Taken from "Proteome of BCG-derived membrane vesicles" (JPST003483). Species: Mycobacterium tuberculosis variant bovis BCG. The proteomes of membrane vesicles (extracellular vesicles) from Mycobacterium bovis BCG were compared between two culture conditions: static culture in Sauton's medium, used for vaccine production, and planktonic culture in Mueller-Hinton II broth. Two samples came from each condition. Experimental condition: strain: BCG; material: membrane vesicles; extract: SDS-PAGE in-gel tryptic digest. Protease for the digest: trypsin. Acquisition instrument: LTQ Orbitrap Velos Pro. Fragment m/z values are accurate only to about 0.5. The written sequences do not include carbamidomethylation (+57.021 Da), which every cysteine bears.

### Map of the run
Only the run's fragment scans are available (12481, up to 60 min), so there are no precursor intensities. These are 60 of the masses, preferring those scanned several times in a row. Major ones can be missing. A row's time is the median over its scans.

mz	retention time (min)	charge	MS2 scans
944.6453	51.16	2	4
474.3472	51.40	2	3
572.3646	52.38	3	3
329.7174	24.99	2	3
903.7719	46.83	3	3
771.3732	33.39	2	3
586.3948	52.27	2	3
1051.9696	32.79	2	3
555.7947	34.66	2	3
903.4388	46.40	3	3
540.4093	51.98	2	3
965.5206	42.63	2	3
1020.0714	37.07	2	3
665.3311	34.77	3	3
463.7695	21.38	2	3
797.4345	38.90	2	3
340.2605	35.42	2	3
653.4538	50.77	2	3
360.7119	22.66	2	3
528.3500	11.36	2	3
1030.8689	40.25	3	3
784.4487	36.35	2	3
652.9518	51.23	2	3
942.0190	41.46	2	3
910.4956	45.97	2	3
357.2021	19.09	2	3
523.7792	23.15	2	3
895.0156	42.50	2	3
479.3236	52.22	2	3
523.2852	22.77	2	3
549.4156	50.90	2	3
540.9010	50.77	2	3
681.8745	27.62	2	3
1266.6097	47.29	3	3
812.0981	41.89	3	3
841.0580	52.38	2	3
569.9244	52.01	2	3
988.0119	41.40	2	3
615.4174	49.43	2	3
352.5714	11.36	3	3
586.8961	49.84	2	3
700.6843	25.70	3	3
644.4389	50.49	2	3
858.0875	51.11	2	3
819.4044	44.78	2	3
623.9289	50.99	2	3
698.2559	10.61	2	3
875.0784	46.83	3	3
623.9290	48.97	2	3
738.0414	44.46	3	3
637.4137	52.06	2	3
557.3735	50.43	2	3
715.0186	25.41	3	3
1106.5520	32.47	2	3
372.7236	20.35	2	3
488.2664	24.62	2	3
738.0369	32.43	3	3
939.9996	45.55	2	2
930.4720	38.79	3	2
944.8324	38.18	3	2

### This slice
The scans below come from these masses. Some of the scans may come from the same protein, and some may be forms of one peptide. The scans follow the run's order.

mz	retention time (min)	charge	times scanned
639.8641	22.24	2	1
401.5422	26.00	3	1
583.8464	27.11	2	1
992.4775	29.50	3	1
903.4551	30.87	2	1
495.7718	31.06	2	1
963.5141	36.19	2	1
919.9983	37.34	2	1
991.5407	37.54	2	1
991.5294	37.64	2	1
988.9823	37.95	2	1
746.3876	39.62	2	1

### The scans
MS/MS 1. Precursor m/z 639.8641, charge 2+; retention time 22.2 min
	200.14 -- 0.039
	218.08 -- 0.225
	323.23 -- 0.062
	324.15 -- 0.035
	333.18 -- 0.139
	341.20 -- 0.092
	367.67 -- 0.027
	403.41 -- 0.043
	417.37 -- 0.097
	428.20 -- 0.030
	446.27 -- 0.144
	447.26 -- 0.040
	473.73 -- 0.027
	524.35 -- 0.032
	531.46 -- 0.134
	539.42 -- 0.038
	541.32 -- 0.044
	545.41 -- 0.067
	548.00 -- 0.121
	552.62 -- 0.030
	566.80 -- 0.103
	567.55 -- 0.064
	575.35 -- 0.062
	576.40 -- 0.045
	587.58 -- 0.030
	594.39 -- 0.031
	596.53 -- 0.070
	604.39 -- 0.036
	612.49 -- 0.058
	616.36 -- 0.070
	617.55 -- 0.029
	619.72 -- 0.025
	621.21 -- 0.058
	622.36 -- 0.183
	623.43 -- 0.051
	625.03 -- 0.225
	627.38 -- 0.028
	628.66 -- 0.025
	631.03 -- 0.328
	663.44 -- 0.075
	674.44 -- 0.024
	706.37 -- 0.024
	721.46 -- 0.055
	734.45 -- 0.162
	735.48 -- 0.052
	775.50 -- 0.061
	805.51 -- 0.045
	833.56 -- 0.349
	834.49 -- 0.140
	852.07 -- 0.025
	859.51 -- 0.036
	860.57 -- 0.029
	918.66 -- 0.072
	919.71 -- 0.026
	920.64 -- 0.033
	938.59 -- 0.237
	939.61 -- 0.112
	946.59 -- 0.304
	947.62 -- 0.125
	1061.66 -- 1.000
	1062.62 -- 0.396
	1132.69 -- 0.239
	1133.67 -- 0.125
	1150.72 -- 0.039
Peptide: SPRPPQAVIDAK
Match probability: 99%
Source protein: Oligopeptide transport system permease protein OppB (oppB, P9WFZ7)
Fragment ions: y2-H2O at 200.14, y2 at 218.08, b3-H2O at 323.23, y3 at 333.18, b3 at 341.20, b8++ at 417.37, y4 at 446.27, y4 isotope at 447.26, b10++ at 531.46, y5 at 545.41, y10++ at 548.00, b11++ at 566.80, y11++ at 596.53, y6 at 616.36, y6 isotope at 617.55, parent-H2O++ at 631.03, b6 at 663.44, b7 at 734.45, b7 isotope at 735.48, a8 at 805.51, b8 at 833.56, b8 isotope at 834.49, y9-H2O at 920.64, y9 at 938.59, y9 isotope at 939.61, b9 at 946.59, b9 isotope at 947.62, b10 at 1061.66, b10 isotope at 1062.62, b11 at 1132.69, b11 isotope at 1133.67

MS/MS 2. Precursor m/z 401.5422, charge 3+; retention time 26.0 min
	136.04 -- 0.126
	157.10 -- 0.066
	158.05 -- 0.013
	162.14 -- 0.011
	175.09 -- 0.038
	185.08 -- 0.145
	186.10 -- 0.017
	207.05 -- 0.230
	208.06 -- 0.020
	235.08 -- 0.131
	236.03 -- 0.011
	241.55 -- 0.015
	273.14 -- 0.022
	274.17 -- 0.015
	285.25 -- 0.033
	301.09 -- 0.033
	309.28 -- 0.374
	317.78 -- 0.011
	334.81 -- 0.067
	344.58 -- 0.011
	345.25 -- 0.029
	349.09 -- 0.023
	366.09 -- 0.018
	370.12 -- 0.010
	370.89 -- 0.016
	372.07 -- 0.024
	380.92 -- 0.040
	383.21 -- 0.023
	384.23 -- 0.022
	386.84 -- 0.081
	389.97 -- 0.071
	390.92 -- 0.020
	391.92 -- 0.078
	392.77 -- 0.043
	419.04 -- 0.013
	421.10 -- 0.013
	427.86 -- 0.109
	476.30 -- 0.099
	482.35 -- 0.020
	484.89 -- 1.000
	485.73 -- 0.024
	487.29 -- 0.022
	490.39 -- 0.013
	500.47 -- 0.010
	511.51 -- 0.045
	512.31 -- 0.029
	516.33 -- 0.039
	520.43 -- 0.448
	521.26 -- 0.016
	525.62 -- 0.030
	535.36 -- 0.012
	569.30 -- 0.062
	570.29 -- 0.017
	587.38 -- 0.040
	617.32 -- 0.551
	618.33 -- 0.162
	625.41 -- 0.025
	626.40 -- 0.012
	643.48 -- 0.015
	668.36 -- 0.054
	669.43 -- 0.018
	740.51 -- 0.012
Peptide: YANWVSHAVR
Match probability: 99%
Source protein: Oligopeptide transport system permease protein OppB (oppB, P9WFZ7)
Fragment ions: imm. Y at 136.04, y1-H2O at 157.10, y1 at 175.09, a2 at 207.05, b2 at 235.08, y5++ at 285.25, y6++ at 334.81, y3 at 345.25, b3 at 349.09, y7++ at 427.86, y4 at 482.35, y8++ at 484.89, y9++ at 520.43, y5 at 569.30, y5 isotope at 570.29, y6 at 668.36, y6 isotope at 669.43

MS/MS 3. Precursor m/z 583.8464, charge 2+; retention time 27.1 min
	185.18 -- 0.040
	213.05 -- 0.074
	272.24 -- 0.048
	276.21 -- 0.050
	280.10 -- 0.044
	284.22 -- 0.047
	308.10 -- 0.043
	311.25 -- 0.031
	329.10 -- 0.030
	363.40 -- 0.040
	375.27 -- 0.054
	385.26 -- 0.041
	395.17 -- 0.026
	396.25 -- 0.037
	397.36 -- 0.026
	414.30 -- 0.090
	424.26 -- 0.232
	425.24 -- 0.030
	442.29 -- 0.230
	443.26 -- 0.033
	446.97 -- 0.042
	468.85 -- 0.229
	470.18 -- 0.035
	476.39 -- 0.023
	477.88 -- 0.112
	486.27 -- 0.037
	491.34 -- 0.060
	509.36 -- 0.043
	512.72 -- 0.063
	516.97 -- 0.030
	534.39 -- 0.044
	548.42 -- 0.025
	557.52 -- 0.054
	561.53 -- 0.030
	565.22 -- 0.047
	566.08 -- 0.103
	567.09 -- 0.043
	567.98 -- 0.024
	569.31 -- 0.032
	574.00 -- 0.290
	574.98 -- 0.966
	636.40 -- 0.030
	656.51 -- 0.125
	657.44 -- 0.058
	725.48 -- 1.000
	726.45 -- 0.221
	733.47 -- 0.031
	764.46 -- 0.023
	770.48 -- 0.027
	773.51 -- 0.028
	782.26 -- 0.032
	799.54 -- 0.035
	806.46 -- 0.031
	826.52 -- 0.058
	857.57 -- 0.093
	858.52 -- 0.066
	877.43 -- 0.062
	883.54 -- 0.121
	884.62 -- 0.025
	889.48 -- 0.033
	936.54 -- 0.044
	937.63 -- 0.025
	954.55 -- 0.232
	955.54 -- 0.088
Peptide: VLAGTPAATLPR
Match probability: 99%
Source protein: Glycerol-3-phosphate dehydrogenase 1 (glpD1, P9WN81)
Fragment ions: a2 at 185.18, y2 at 272.24, b3 at 284.22, y3 at 385.26, a5 at 414.30, b5-H2O at 424.26, b5-H2O isotope at 425.24, b5 at 442.29, b5 isotope at 443.26, y10-H2O++ at 468.85, y10++ at 477.88, y4 at 486.27, y11++ at 534.39, y5 at 557.52, parent-H2O++ at 574.98, y7 at 725.48, y7 isotope at 726.45, b9-H2O at 764.46, y8 at 826.52, y9 at 883.54, y9 isotope at 884.62, y10-H2O at 936.54, y10 at 954.55, y10 isotope at 955.54

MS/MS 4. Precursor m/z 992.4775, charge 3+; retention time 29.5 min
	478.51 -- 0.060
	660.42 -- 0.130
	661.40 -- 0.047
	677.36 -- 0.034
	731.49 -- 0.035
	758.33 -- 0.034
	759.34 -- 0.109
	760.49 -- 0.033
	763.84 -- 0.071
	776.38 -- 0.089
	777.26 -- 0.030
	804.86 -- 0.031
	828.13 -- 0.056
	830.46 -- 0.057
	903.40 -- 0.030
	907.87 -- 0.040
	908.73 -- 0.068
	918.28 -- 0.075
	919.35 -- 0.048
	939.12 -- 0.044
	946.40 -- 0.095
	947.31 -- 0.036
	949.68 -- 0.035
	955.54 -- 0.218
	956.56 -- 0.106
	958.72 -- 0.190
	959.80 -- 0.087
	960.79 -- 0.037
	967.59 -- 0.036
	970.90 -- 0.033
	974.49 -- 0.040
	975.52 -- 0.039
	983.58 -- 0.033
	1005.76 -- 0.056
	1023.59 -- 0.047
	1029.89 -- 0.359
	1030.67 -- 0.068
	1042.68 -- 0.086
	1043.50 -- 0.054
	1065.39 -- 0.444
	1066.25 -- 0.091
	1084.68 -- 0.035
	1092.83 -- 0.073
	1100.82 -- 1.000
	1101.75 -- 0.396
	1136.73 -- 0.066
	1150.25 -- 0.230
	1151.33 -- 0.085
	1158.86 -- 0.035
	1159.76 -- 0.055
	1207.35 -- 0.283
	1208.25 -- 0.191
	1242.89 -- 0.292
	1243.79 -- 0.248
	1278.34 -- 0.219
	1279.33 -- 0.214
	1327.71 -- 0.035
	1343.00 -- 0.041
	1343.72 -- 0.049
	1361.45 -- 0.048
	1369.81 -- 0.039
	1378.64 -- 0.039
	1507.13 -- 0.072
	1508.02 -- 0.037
Peptide: YGAEAANVAAAATCERPTEPVADGIDVTR
Match probability: 99%
Source protein: Glycerol-3-phosphate dehydrogenase 1 (glpD1, P9WN81)
Fragment ions: y6 at 660.42, b7 at 677.36, b8-NH3 at 759.34, b8-NH3 isotope at 760.49, b8 at 776.38, b8 isotope at 777.26, y15++ at 828.13, b9-NH3 at 830.46, y16++ at 907.87, y17++ or b19-H2O++ at 958.72, b19++ at 967.59, y19++ at 1029.89, y10 at 1042.68, y20++ or b21++ at 1065.39, y21++ at 1100.82, y22++ at 1150.25, y23++ at 1207.35, y24++ at 1242.89, y25++ at 1278.34, y13 at 1369.81

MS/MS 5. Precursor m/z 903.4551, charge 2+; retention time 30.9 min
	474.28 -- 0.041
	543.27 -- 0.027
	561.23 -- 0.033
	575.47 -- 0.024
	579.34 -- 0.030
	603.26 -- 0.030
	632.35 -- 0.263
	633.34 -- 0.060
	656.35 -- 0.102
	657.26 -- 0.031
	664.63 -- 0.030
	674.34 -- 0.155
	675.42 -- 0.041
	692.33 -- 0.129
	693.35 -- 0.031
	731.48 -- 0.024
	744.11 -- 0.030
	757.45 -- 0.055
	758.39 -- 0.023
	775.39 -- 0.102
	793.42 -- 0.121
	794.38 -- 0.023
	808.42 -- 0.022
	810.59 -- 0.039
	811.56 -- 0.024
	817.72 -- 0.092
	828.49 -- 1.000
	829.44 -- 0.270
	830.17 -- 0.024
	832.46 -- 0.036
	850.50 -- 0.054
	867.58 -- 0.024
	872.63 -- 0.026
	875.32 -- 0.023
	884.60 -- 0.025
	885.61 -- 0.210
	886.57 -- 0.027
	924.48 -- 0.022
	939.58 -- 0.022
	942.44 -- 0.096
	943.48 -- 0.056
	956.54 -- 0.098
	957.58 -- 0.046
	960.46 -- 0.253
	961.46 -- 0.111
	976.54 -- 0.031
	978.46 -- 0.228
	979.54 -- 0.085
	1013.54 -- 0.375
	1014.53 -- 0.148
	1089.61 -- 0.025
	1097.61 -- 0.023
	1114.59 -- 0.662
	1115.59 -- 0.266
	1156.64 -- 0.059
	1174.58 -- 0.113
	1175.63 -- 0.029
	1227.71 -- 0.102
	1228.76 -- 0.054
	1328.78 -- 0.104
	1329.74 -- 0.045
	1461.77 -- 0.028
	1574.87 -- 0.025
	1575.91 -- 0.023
Peptide: GDFGTTITGQPVGTELGR
Match probability: 99%
Source protein: Oligopeptide transport system permease protein OppB (oppB, P9WFZ7)
Fragment ions: y4 at 474.28, b6-H2O at 561.23, y5 at 575.47, b6 at 579.34, y6 at 632.35, y6 isotope at 633.34, b7-H2O at 674.34, b7-H2O isotope at 675.42, b7 at 692.33, b7 isotope at 693.35, y7 at 731.48, y15++ at 744.11, b8-H2O at 775.39, b8 at 793.42, b8 isotope at 794.38, y16++ at 817.72, y8 at 828.49, y8 isotope at 829.44, b9-H2O at 832.46, b9 at 850.50, y9-NH3 at 939.58, y9 at 956.54, y9 isotope at 957.58, b10-H2O at 960.46, b10 at 978.46, b10 isotope at 979.54, y10 at 1013.54, y10 isotope at 1014.53, y11-NH3 at 1097.61, y11 at 1114.59, y11 isotope at 1115.59, b12-H2O at 1156.64, b12 at 1174.58, b12 isotope at 1175.63, y12 at 1227.71, y12 isotope at 1228.76, y13 at 1328.78, y13 isotope at 1329.74, b15 at 1461.77, b16 at 1574.87, b16 isotope at 1575.91

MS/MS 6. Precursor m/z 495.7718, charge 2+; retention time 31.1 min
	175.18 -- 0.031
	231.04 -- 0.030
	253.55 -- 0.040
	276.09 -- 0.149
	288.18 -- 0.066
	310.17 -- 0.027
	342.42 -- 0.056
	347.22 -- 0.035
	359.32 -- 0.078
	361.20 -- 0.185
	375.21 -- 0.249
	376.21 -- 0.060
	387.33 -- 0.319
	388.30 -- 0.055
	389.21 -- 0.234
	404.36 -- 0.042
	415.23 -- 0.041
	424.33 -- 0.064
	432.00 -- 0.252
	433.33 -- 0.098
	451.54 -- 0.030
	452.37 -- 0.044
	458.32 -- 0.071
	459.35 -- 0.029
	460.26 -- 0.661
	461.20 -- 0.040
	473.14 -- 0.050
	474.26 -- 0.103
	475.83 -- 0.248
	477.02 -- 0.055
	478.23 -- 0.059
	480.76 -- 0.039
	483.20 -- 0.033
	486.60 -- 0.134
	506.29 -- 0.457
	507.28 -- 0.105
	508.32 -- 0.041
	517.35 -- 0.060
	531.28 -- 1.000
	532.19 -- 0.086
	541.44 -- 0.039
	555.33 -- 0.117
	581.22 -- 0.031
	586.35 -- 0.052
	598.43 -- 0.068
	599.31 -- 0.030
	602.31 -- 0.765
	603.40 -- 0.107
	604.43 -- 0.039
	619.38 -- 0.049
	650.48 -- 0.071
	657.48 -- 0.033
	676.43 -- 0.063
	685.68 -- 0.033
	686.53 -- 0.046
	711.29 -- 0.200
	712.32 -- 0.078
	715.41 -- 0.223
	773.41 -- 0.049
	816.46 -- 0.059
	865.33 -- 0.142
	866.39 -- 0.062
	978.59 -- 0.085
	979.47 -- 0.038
Peptide: AGFLAGDALR
Match probability: 99%
Source protein: Glycerol-3-phosphate dehydrogenase 1 (glpD1, P9WN81)
Fragment ions: y1 at 175.18, b3 at 276.09, y2 at 288.18, y3 at 359.32, a4 at 361.20, b4 at 389.21, y8++ at 432.00, b5 at 460.26, b5 isotope at 461.20, y4 at 474.26, parent-H2O++ at 486.60, b6 at 517.35, y5 at 531.28, y5 isotope at 532.19, y6 at 602.31, y6 isotope at 603.40, y7 at 715.41, b9 at 816.46

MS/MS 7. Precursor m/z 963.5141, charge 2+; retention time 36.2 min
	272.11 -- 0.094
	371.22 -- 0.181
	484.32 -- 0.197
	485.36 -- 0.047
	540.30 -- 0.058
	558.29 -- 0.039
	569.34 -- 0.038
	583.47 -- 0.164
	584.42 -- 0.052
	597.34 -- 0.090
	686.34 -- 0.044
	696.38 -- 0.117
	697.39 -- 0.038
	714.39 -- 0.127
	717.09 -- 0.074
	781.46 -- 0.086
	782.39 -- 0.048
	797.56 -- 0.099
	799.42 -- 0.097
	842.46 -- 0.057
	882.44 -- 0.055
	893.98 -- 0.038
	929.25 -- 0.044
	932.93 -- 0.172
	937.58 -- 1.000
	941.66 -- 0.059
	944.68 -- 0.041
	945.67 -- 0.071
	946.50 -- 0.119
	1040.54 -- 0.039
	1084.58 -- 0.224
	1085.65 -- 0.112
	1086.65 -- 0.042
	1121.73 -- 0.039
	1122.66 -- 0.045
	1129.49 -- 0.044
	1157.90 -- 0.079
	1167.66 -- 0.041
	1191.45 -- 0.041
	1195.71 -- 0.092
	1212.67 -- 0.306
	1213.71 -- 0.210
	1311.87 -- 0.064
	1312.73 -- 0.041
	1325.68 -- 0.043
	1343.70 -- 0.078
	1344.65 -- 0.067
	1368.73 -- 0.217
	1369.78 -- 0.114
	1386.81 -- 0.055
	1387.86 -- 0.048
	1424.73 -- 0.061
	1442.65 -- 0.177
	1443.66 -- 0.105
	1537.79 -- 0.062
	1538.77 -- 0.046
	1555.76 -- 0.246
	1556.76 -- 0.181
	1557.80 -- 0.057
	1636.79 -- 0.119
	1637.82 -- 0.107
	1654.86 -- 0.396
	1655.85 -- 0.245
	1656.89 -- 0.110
Peptide: SLDELGVQDGDTLVLVPR
Match probability: 99%
Source protein: ESX-2 secretion system protein eccD2 (eccD2, P9WNQ5)
Fragment ions: y2 at 272.11, y3 at 371.22, y4 at 484.32, b5-H2O at 540.30, b5 at 558.29, y5 at 583.47, y5 isotope at 584.42, b6-H2O at 597.34, a7 at 686.34, b7-H2O or y6 at 696.38, b7 at 714.39, y7 at 797.56, b8 at 842.46, y10 at 1084.58, y10 isotope at 1085.65, b11 at 1129.49, y11-NH3 at 1195.71, y11 at 1212.67, y11 isotope at 1213.71, y12 at 1311.87, y12 isotope at 1312.73, b13-H2O at 1325.68, b13 at 1343.70, b13 isotope at 1344.65, y13 at 1368.73, y13 isotope at 1369.78, b14-H2O at 1424.73, b14 at 1442.65, b14 isotope at 1443.66, b15-H2O at 1537.79, b15 at 1555.76, b15 isotope at 1556.76, b16-H2O at 1636.79, b16 at 1654.86, b16 isotope at 1655.85

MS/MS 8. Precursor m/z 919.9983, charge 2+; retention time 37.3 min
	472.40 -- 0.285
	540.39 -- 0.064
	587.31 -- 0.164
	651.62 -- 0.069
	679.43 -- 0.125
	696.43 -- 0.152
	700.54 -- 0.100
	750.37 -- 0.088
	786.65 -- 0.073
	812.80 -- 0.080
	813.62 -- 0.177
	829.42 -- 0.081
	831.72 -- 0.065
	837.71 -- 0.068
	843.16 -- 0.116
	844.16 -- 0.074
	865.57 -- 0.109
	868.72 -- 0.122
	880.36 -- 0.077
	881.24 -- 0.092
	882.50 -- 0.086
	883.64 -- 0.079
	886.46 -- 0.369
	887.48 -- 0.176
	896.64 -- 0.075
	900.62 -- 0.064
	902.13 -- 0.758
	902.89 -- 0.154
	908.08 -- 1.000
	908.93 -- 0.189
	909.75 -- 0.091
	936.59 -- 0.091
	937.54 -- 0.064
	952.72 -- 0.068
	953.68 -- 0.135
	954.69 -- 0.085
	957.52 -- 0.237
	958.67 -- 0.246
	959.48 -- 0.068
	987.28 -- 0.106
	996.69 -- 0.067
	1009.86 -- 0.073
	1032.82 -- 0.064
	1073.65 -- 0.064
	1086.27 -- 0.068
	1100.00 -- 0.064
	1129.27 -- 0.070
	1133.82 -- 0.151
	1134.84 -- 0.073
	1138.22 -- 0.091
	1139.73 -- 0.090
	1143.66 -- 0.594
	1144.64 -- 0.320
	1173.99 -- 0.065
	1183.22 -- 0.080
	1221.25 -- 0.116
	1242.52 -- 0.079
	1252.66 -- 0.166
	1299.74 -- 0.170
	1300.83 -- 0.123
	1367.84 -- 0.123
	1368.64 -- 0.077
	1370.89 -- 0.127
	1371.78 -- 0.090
Peptide: AVINAAGVWAGEIDPSLR
Match probability: 99%
Source protein: Glycerol-3-phosphate dehydrogenase 1 (glpD1, P9WN81)
Fragment ions: y4 at 472.40, b6 at 540.39, y5 at 587.31, b8-NH3 at 679.43, b8 at 696.43, y6 at 700.54, y7 at 829.42, b9-NH3 at 865.57, b9 at 882.50, y8 at 886.46, y8 isotope at 887.48, b10-NH3 at 936.59, b10-NH3 isotope at 937.54, b10 at 953.68, b10 isotope at 954.69, y9 at 957.52, b12 at 1139.73, y10 at 1143.66, y10 isotope at 1144.64, y11 at 1242.52, b13 at 1252.66, y12 at 1299.74, y12 isotope at 1300.83, b14 at 1367.84, b14 isotope at 1368.64, y13 at 1370.89, y13 isotope at 1371.78

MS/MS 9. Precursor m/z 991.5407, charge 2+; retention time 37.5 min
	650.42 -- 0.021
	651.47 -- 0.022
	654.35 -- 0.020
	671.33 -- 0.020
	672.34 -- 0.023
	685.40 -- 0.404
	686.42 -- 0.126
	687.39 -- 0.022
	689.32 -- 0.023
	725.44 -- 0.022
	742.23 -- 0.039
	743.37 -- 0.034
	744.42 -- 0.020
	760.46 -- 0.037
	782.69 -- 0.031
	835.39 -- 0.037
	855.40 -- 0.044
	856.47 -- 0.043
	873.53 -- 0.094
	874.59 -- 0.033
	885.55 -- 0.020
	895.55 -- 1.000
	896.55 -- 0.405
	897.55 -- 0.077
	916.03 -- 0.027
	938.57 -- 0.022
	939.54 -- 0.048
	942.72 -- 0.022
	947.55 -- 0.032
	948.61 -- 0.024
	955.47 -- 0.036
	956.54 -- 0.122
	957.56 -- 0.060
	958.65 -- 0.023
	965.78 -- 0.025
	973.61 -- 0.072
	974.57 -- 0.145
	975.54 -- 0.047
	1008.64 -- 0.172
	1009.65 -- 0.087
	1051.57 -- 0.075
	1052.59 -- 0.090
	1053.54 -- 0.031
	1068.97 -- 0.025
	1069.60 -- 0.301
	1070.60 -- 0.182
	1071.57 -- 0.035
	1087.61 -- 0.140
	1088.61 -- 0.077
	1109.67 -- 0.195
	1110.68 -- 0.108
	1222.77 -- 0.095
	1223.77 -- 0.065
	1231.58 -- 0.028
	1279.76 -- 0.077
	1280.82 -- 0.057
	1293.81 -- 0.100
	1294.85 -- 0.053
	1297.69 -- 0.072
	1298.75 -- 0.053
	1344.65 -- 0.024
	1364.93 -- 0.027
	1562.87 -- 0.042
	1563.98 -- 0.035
Peptide: SFANPTAALTIPIPGELNR
Match probability: 99%
Source protein: Glycerol-3-phosphate dehydrogenase 1 (glpD1, P9WN81)
Fragment ions: b7-H2O at 671.33, b7-NH3 at 672.34, y6 at 685.40, y6 isotope at 686.42, b7 at 689.32, b8 at 760.46, b9-H2O at 855.40, b9 at 873.53, y8 at 895.55, y8 isotope at 896.55, b10-H2O at 956.54, b10 at 974.57, b10 isotope at 975.54, y9 at 1008.64, y9 isotope at 1009.65, b11-H2O at 1069.60, b11 at 1087.61, b11 isotope at 1088.61, y10 at 1109.67, y10 isotope at 1110.68, y11 at 1222.77, y11 isotope at 1223.77, b13-H2O at 1279.76, y12 at 1293.81, y12 isotope at 1294.85, b13 at 1297.69, b13 isotope at 1298.75, y13 at 1364.93

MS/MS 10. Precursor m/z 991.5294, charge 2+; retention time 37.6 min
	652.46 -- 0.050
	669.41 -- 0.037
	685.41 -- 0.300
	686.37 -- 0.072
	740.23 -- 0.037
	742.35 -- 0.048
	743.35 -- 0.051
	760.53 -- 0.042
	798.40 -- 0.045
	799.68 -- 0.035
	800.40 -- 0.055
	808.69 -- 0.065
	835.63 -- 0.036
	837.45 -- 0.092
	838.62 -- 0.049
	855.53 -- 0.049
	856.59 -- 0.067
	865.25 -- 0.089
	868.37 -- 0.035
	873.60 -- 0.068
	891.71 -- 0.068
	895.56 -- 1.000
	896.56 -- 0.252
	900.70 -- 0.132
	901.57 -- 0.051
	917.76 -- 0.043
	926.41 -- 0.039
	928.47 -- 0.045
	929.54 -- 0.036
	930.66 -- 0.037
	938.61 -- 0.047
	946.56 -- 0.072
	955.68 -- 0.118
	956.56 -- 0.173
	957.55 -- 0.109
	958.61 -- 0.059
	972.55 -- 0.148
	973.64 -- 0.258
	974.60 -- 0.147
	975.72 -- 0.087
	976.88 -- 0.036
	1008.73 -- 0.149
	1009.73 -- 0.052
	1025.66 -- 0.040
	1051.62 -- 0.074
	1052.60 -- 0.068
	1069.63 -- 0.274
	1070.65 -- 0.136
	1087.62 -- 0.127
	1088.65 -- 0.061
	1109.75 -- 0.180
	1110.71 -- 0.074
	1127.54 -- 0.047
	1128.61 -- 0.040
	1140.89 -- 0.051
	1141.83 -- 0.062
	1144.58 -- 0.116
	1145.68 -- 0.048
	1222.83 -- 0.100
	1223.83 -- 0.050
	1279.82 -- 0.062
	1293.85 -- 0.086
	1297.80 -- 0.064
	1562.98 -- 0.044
The same precursor as scan 9 and at about the same time. Shared peaks include that scan's b11, b13, y6, y8, y9, y10, y11 and y12.
Peptide: SFANPTAALTIPIPGELNR
Match probability: 90%
Source protein: Glycerol-3-phosphate dehydrogenase 1 (glpD1, P9WN81)
Fragment ions: y6 at 685.41, y6 isotope at 686.37, b8-H2O at 742.35, b8-NH3 at 743.35, b8 at 760.53, y7 at 798.40, b9-H2O at 855.53, b9-NH3 at 856.59, b9 at 873.60, y8 at 895.56, y8 isotope at 896.56, a10 at 946.56, b10-H2O at 956.56, b10 at 974.60, b10 isotope at 975.72, y9 at 1008.73, y9 isotope at 1009.73, b11-H2O at 1069.63, b11 at 1087.62, b11 isotope at 1088.65, y10 at 1109.75, y10 isotope at 1110.71, y11 at 1222.83, y11 isotope at 1223.83, b13-H2O at 1279.82, y12 at 1293.85, b13 at 1297.80

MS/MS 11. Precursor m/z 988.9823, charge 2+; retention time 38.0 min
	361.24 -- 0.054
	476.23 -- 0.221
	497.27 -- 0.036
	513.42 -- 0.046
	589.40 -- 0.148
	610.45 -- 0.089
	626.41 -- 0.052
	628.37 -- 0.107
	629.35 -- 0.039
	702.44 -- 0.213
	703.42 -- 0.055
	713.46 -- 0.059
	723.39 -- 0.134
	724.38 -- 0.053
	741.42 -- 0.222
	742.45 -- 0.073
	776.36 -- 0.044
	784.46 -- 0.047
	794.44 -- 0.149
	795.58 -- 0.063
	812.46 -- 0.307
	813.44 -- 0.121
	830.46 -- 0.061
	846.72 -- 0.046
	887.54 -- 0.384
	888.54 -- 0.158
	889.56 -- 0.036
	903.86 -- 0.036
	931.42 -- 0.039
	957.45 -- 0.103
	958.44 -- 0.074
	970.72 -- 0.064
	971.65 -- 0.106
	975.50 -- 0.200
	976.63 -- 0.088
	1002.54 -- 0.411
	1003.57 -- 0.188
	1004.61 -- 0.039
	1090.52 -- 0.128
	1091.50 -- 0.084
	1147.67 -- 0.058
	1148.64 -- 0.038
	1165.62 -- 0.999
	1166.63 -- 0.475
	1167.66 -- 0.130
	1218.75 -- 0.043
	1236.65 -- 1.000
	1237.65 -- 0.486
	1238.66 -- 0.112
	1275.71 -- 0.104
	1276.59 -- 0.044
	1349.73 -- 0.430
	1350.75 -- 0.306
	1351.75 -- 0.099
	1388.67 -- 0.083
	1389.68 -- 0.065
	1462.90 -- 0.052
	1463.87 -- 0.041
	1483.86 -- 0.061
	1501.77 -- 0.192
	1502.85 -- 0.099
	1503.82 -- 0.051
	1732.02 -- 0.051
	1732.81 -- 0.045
Peptide: DGLDGGLLAYDGQLIDDAR
Match probability: 99%
Source protein: Glycerol-3-phosphate dehydrogenase 1 (glpD1, P9WN81)
Fragment ions: y3 at 361.24, y4 at 476.23, b6-H2O at 497.27, y5 at 589.40, b7 at 628.37, b7 isotope at 629.35, y6 at 702.44, y6 isotope at 703.42, a8 at 713.46, b8-H2O at 723.39, b8 at 741.42, b8 isotope at 742.45, a9 at 784.46, b9-H2O at 794.44, b9-H2O isotope at 795.58, b9 at 812.46, y7 at 830.46, y16++ at 846.72, y8 at 887.54, y8 isotope at 888.54, y18++ at 931.42, b10-H2O at 957.45, b10-H2O isotope at 958.44, b10 at 975.50, b10 isotope at 976.63, y9 at 1002.54, y9 isotope at 1003.57, b11 at 1090.52, b11 isotope at 1091.50, y10 at 1165.62, y10 isotope at 1166.63, y11-H2O at 1218.75, y11 at 1236.65, y11 isotope at 1237.65, b13 at 1275.71, b13 isotope at 1276.59, y12 at 1349.73, y12 isotope at 1350.75, b14 at 1388.67, b14 isotope at 1389.68, y13 at 1462.90, y13 isotope at 1463.87, b15-H2O at 1483.86, b15 at 1501.77, b17 at 1732.02

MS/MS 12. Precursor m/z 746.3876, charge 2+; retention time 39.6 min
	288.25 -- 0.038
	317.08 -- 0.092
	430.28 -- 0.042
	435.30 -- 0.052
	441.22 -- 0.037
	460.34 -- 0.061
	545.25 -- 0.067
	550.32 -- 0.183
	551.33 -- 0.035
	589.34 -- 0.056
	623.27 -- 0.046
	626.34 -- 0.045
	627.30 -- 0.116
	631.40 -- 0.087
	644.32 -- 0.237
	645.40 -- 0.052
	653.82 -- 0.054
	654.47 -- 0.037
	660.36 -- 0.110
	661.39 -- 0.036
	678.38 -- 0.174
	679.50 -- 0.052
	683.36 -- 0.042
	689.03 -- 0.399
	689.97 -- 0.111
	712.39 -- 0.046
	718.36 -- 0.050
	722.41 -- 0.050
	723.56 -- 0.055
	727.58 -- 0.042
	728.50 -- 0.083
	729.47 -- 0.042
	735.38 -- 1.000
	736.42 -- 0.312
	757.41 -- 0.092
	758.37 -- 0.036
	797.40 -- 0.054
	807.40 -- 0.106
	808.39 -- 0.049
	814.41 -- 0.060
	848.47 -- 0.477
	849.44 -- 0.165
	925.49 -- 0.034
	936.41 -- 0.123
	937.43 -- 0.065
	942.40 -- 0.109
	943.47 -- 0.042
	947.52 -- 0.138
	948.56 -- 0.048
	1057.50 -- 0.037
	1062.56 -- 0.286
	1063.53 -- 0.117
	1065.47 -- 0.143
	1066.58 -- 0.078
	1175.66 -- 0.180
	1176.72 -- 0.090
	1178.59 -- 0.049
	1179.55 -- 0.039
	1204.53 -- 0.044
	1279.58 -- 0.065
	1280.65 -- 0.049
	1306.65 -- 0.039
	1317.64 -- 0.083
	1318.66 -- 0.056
Peptide: NAMLDVLGQDFIR
Match probability: 99%
Source protein: Oligopeptide transport system permease protein OppB (oppB, P9WFZ7)
Fragment ions: y2 at 288.25, b3 at 317.08, b4 at 430.28, y3 at 435.30, b5 at 545.25, y4 at 550.32, y4 isotope at 551.33, b6-H2O at 626.34, b6-NH3 at 627.30, b6 at 644.32, b6 isotope at 645.40, y11++ at 653.82, y5-H2O at 660.36, y5 at 678.38, y5 isotope at 679.50, y12++ at 689.03, y6-NH3 at 718.36, y6 at 735.38, y6 isotope at 736.42, b7 at 757.41, b7 isotope at 758.37, b8-NH3 at 797.40, b8 at 814.41, y7 at 848.47, y7 isotope at 849.44, b9-NH3 at 925.49, b9 at 942.40, b9 isotope at 943.47, y8 at 947.52, y8 isotope at 948.56, b10 at 1057.50, y9 at 1062.56, y9 isotope at 1063.53, y10 at 1175.66, y10 isotope at 1176.72, b11 at 1204.53, y11 at 1306.65, b12 at 1317.64, b12 isotope at 1318.66

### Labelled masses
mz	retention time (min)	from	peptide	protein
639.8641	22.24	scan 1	SPRPPQAVIDAK	oppB
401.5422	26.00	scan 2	YANWVSHAVR	oppB
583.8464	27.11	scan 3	VLAGTPAATLPR	glpD1
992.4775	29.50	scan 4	YGAEAANVAAAATCERPTEPVADGIDVTR	glpD1
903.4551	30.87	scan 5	GDFGTTITGQPVGTELGR	oppB
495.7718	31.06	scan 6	AGFLAGDALR	glpD1
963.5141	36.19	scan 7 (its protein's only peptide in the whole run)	SLDELGVQDGDTLVLVPR	eccD2 (rests on one peptide)
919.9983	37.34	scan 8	AVINAAGVWAGEIDPSLR	glpD1
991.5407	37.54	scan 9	SFANPTAALTIPIPGELNR	glpD1
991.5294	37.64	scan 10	SFANPTAALTIPIPGELNR	glpD1
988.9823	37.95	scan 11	DGLDGGLLAYDGQLIDDAR	glpD1
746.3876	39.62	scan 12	NAMLDVLGQDFIR	oppB

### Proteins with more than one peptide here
- Scans 1, 2, 5 and 12: 4 peptides of Oligopeptide transport system permease protein OppB (oppB, P9WFZ7). These scans cover residues 41-52, 66-93 and 213-225 of its 325 residues.
- Scans 3, 4, 6, 8, 9, 10 and 11: 6 peptides of Glycerol-3-phosphate dehydrogenase 1 (glpD1, P9WN81). These scans cover residues 129-150, 169-187, 234-251, 266-284 and 443-471 of its 516 residues.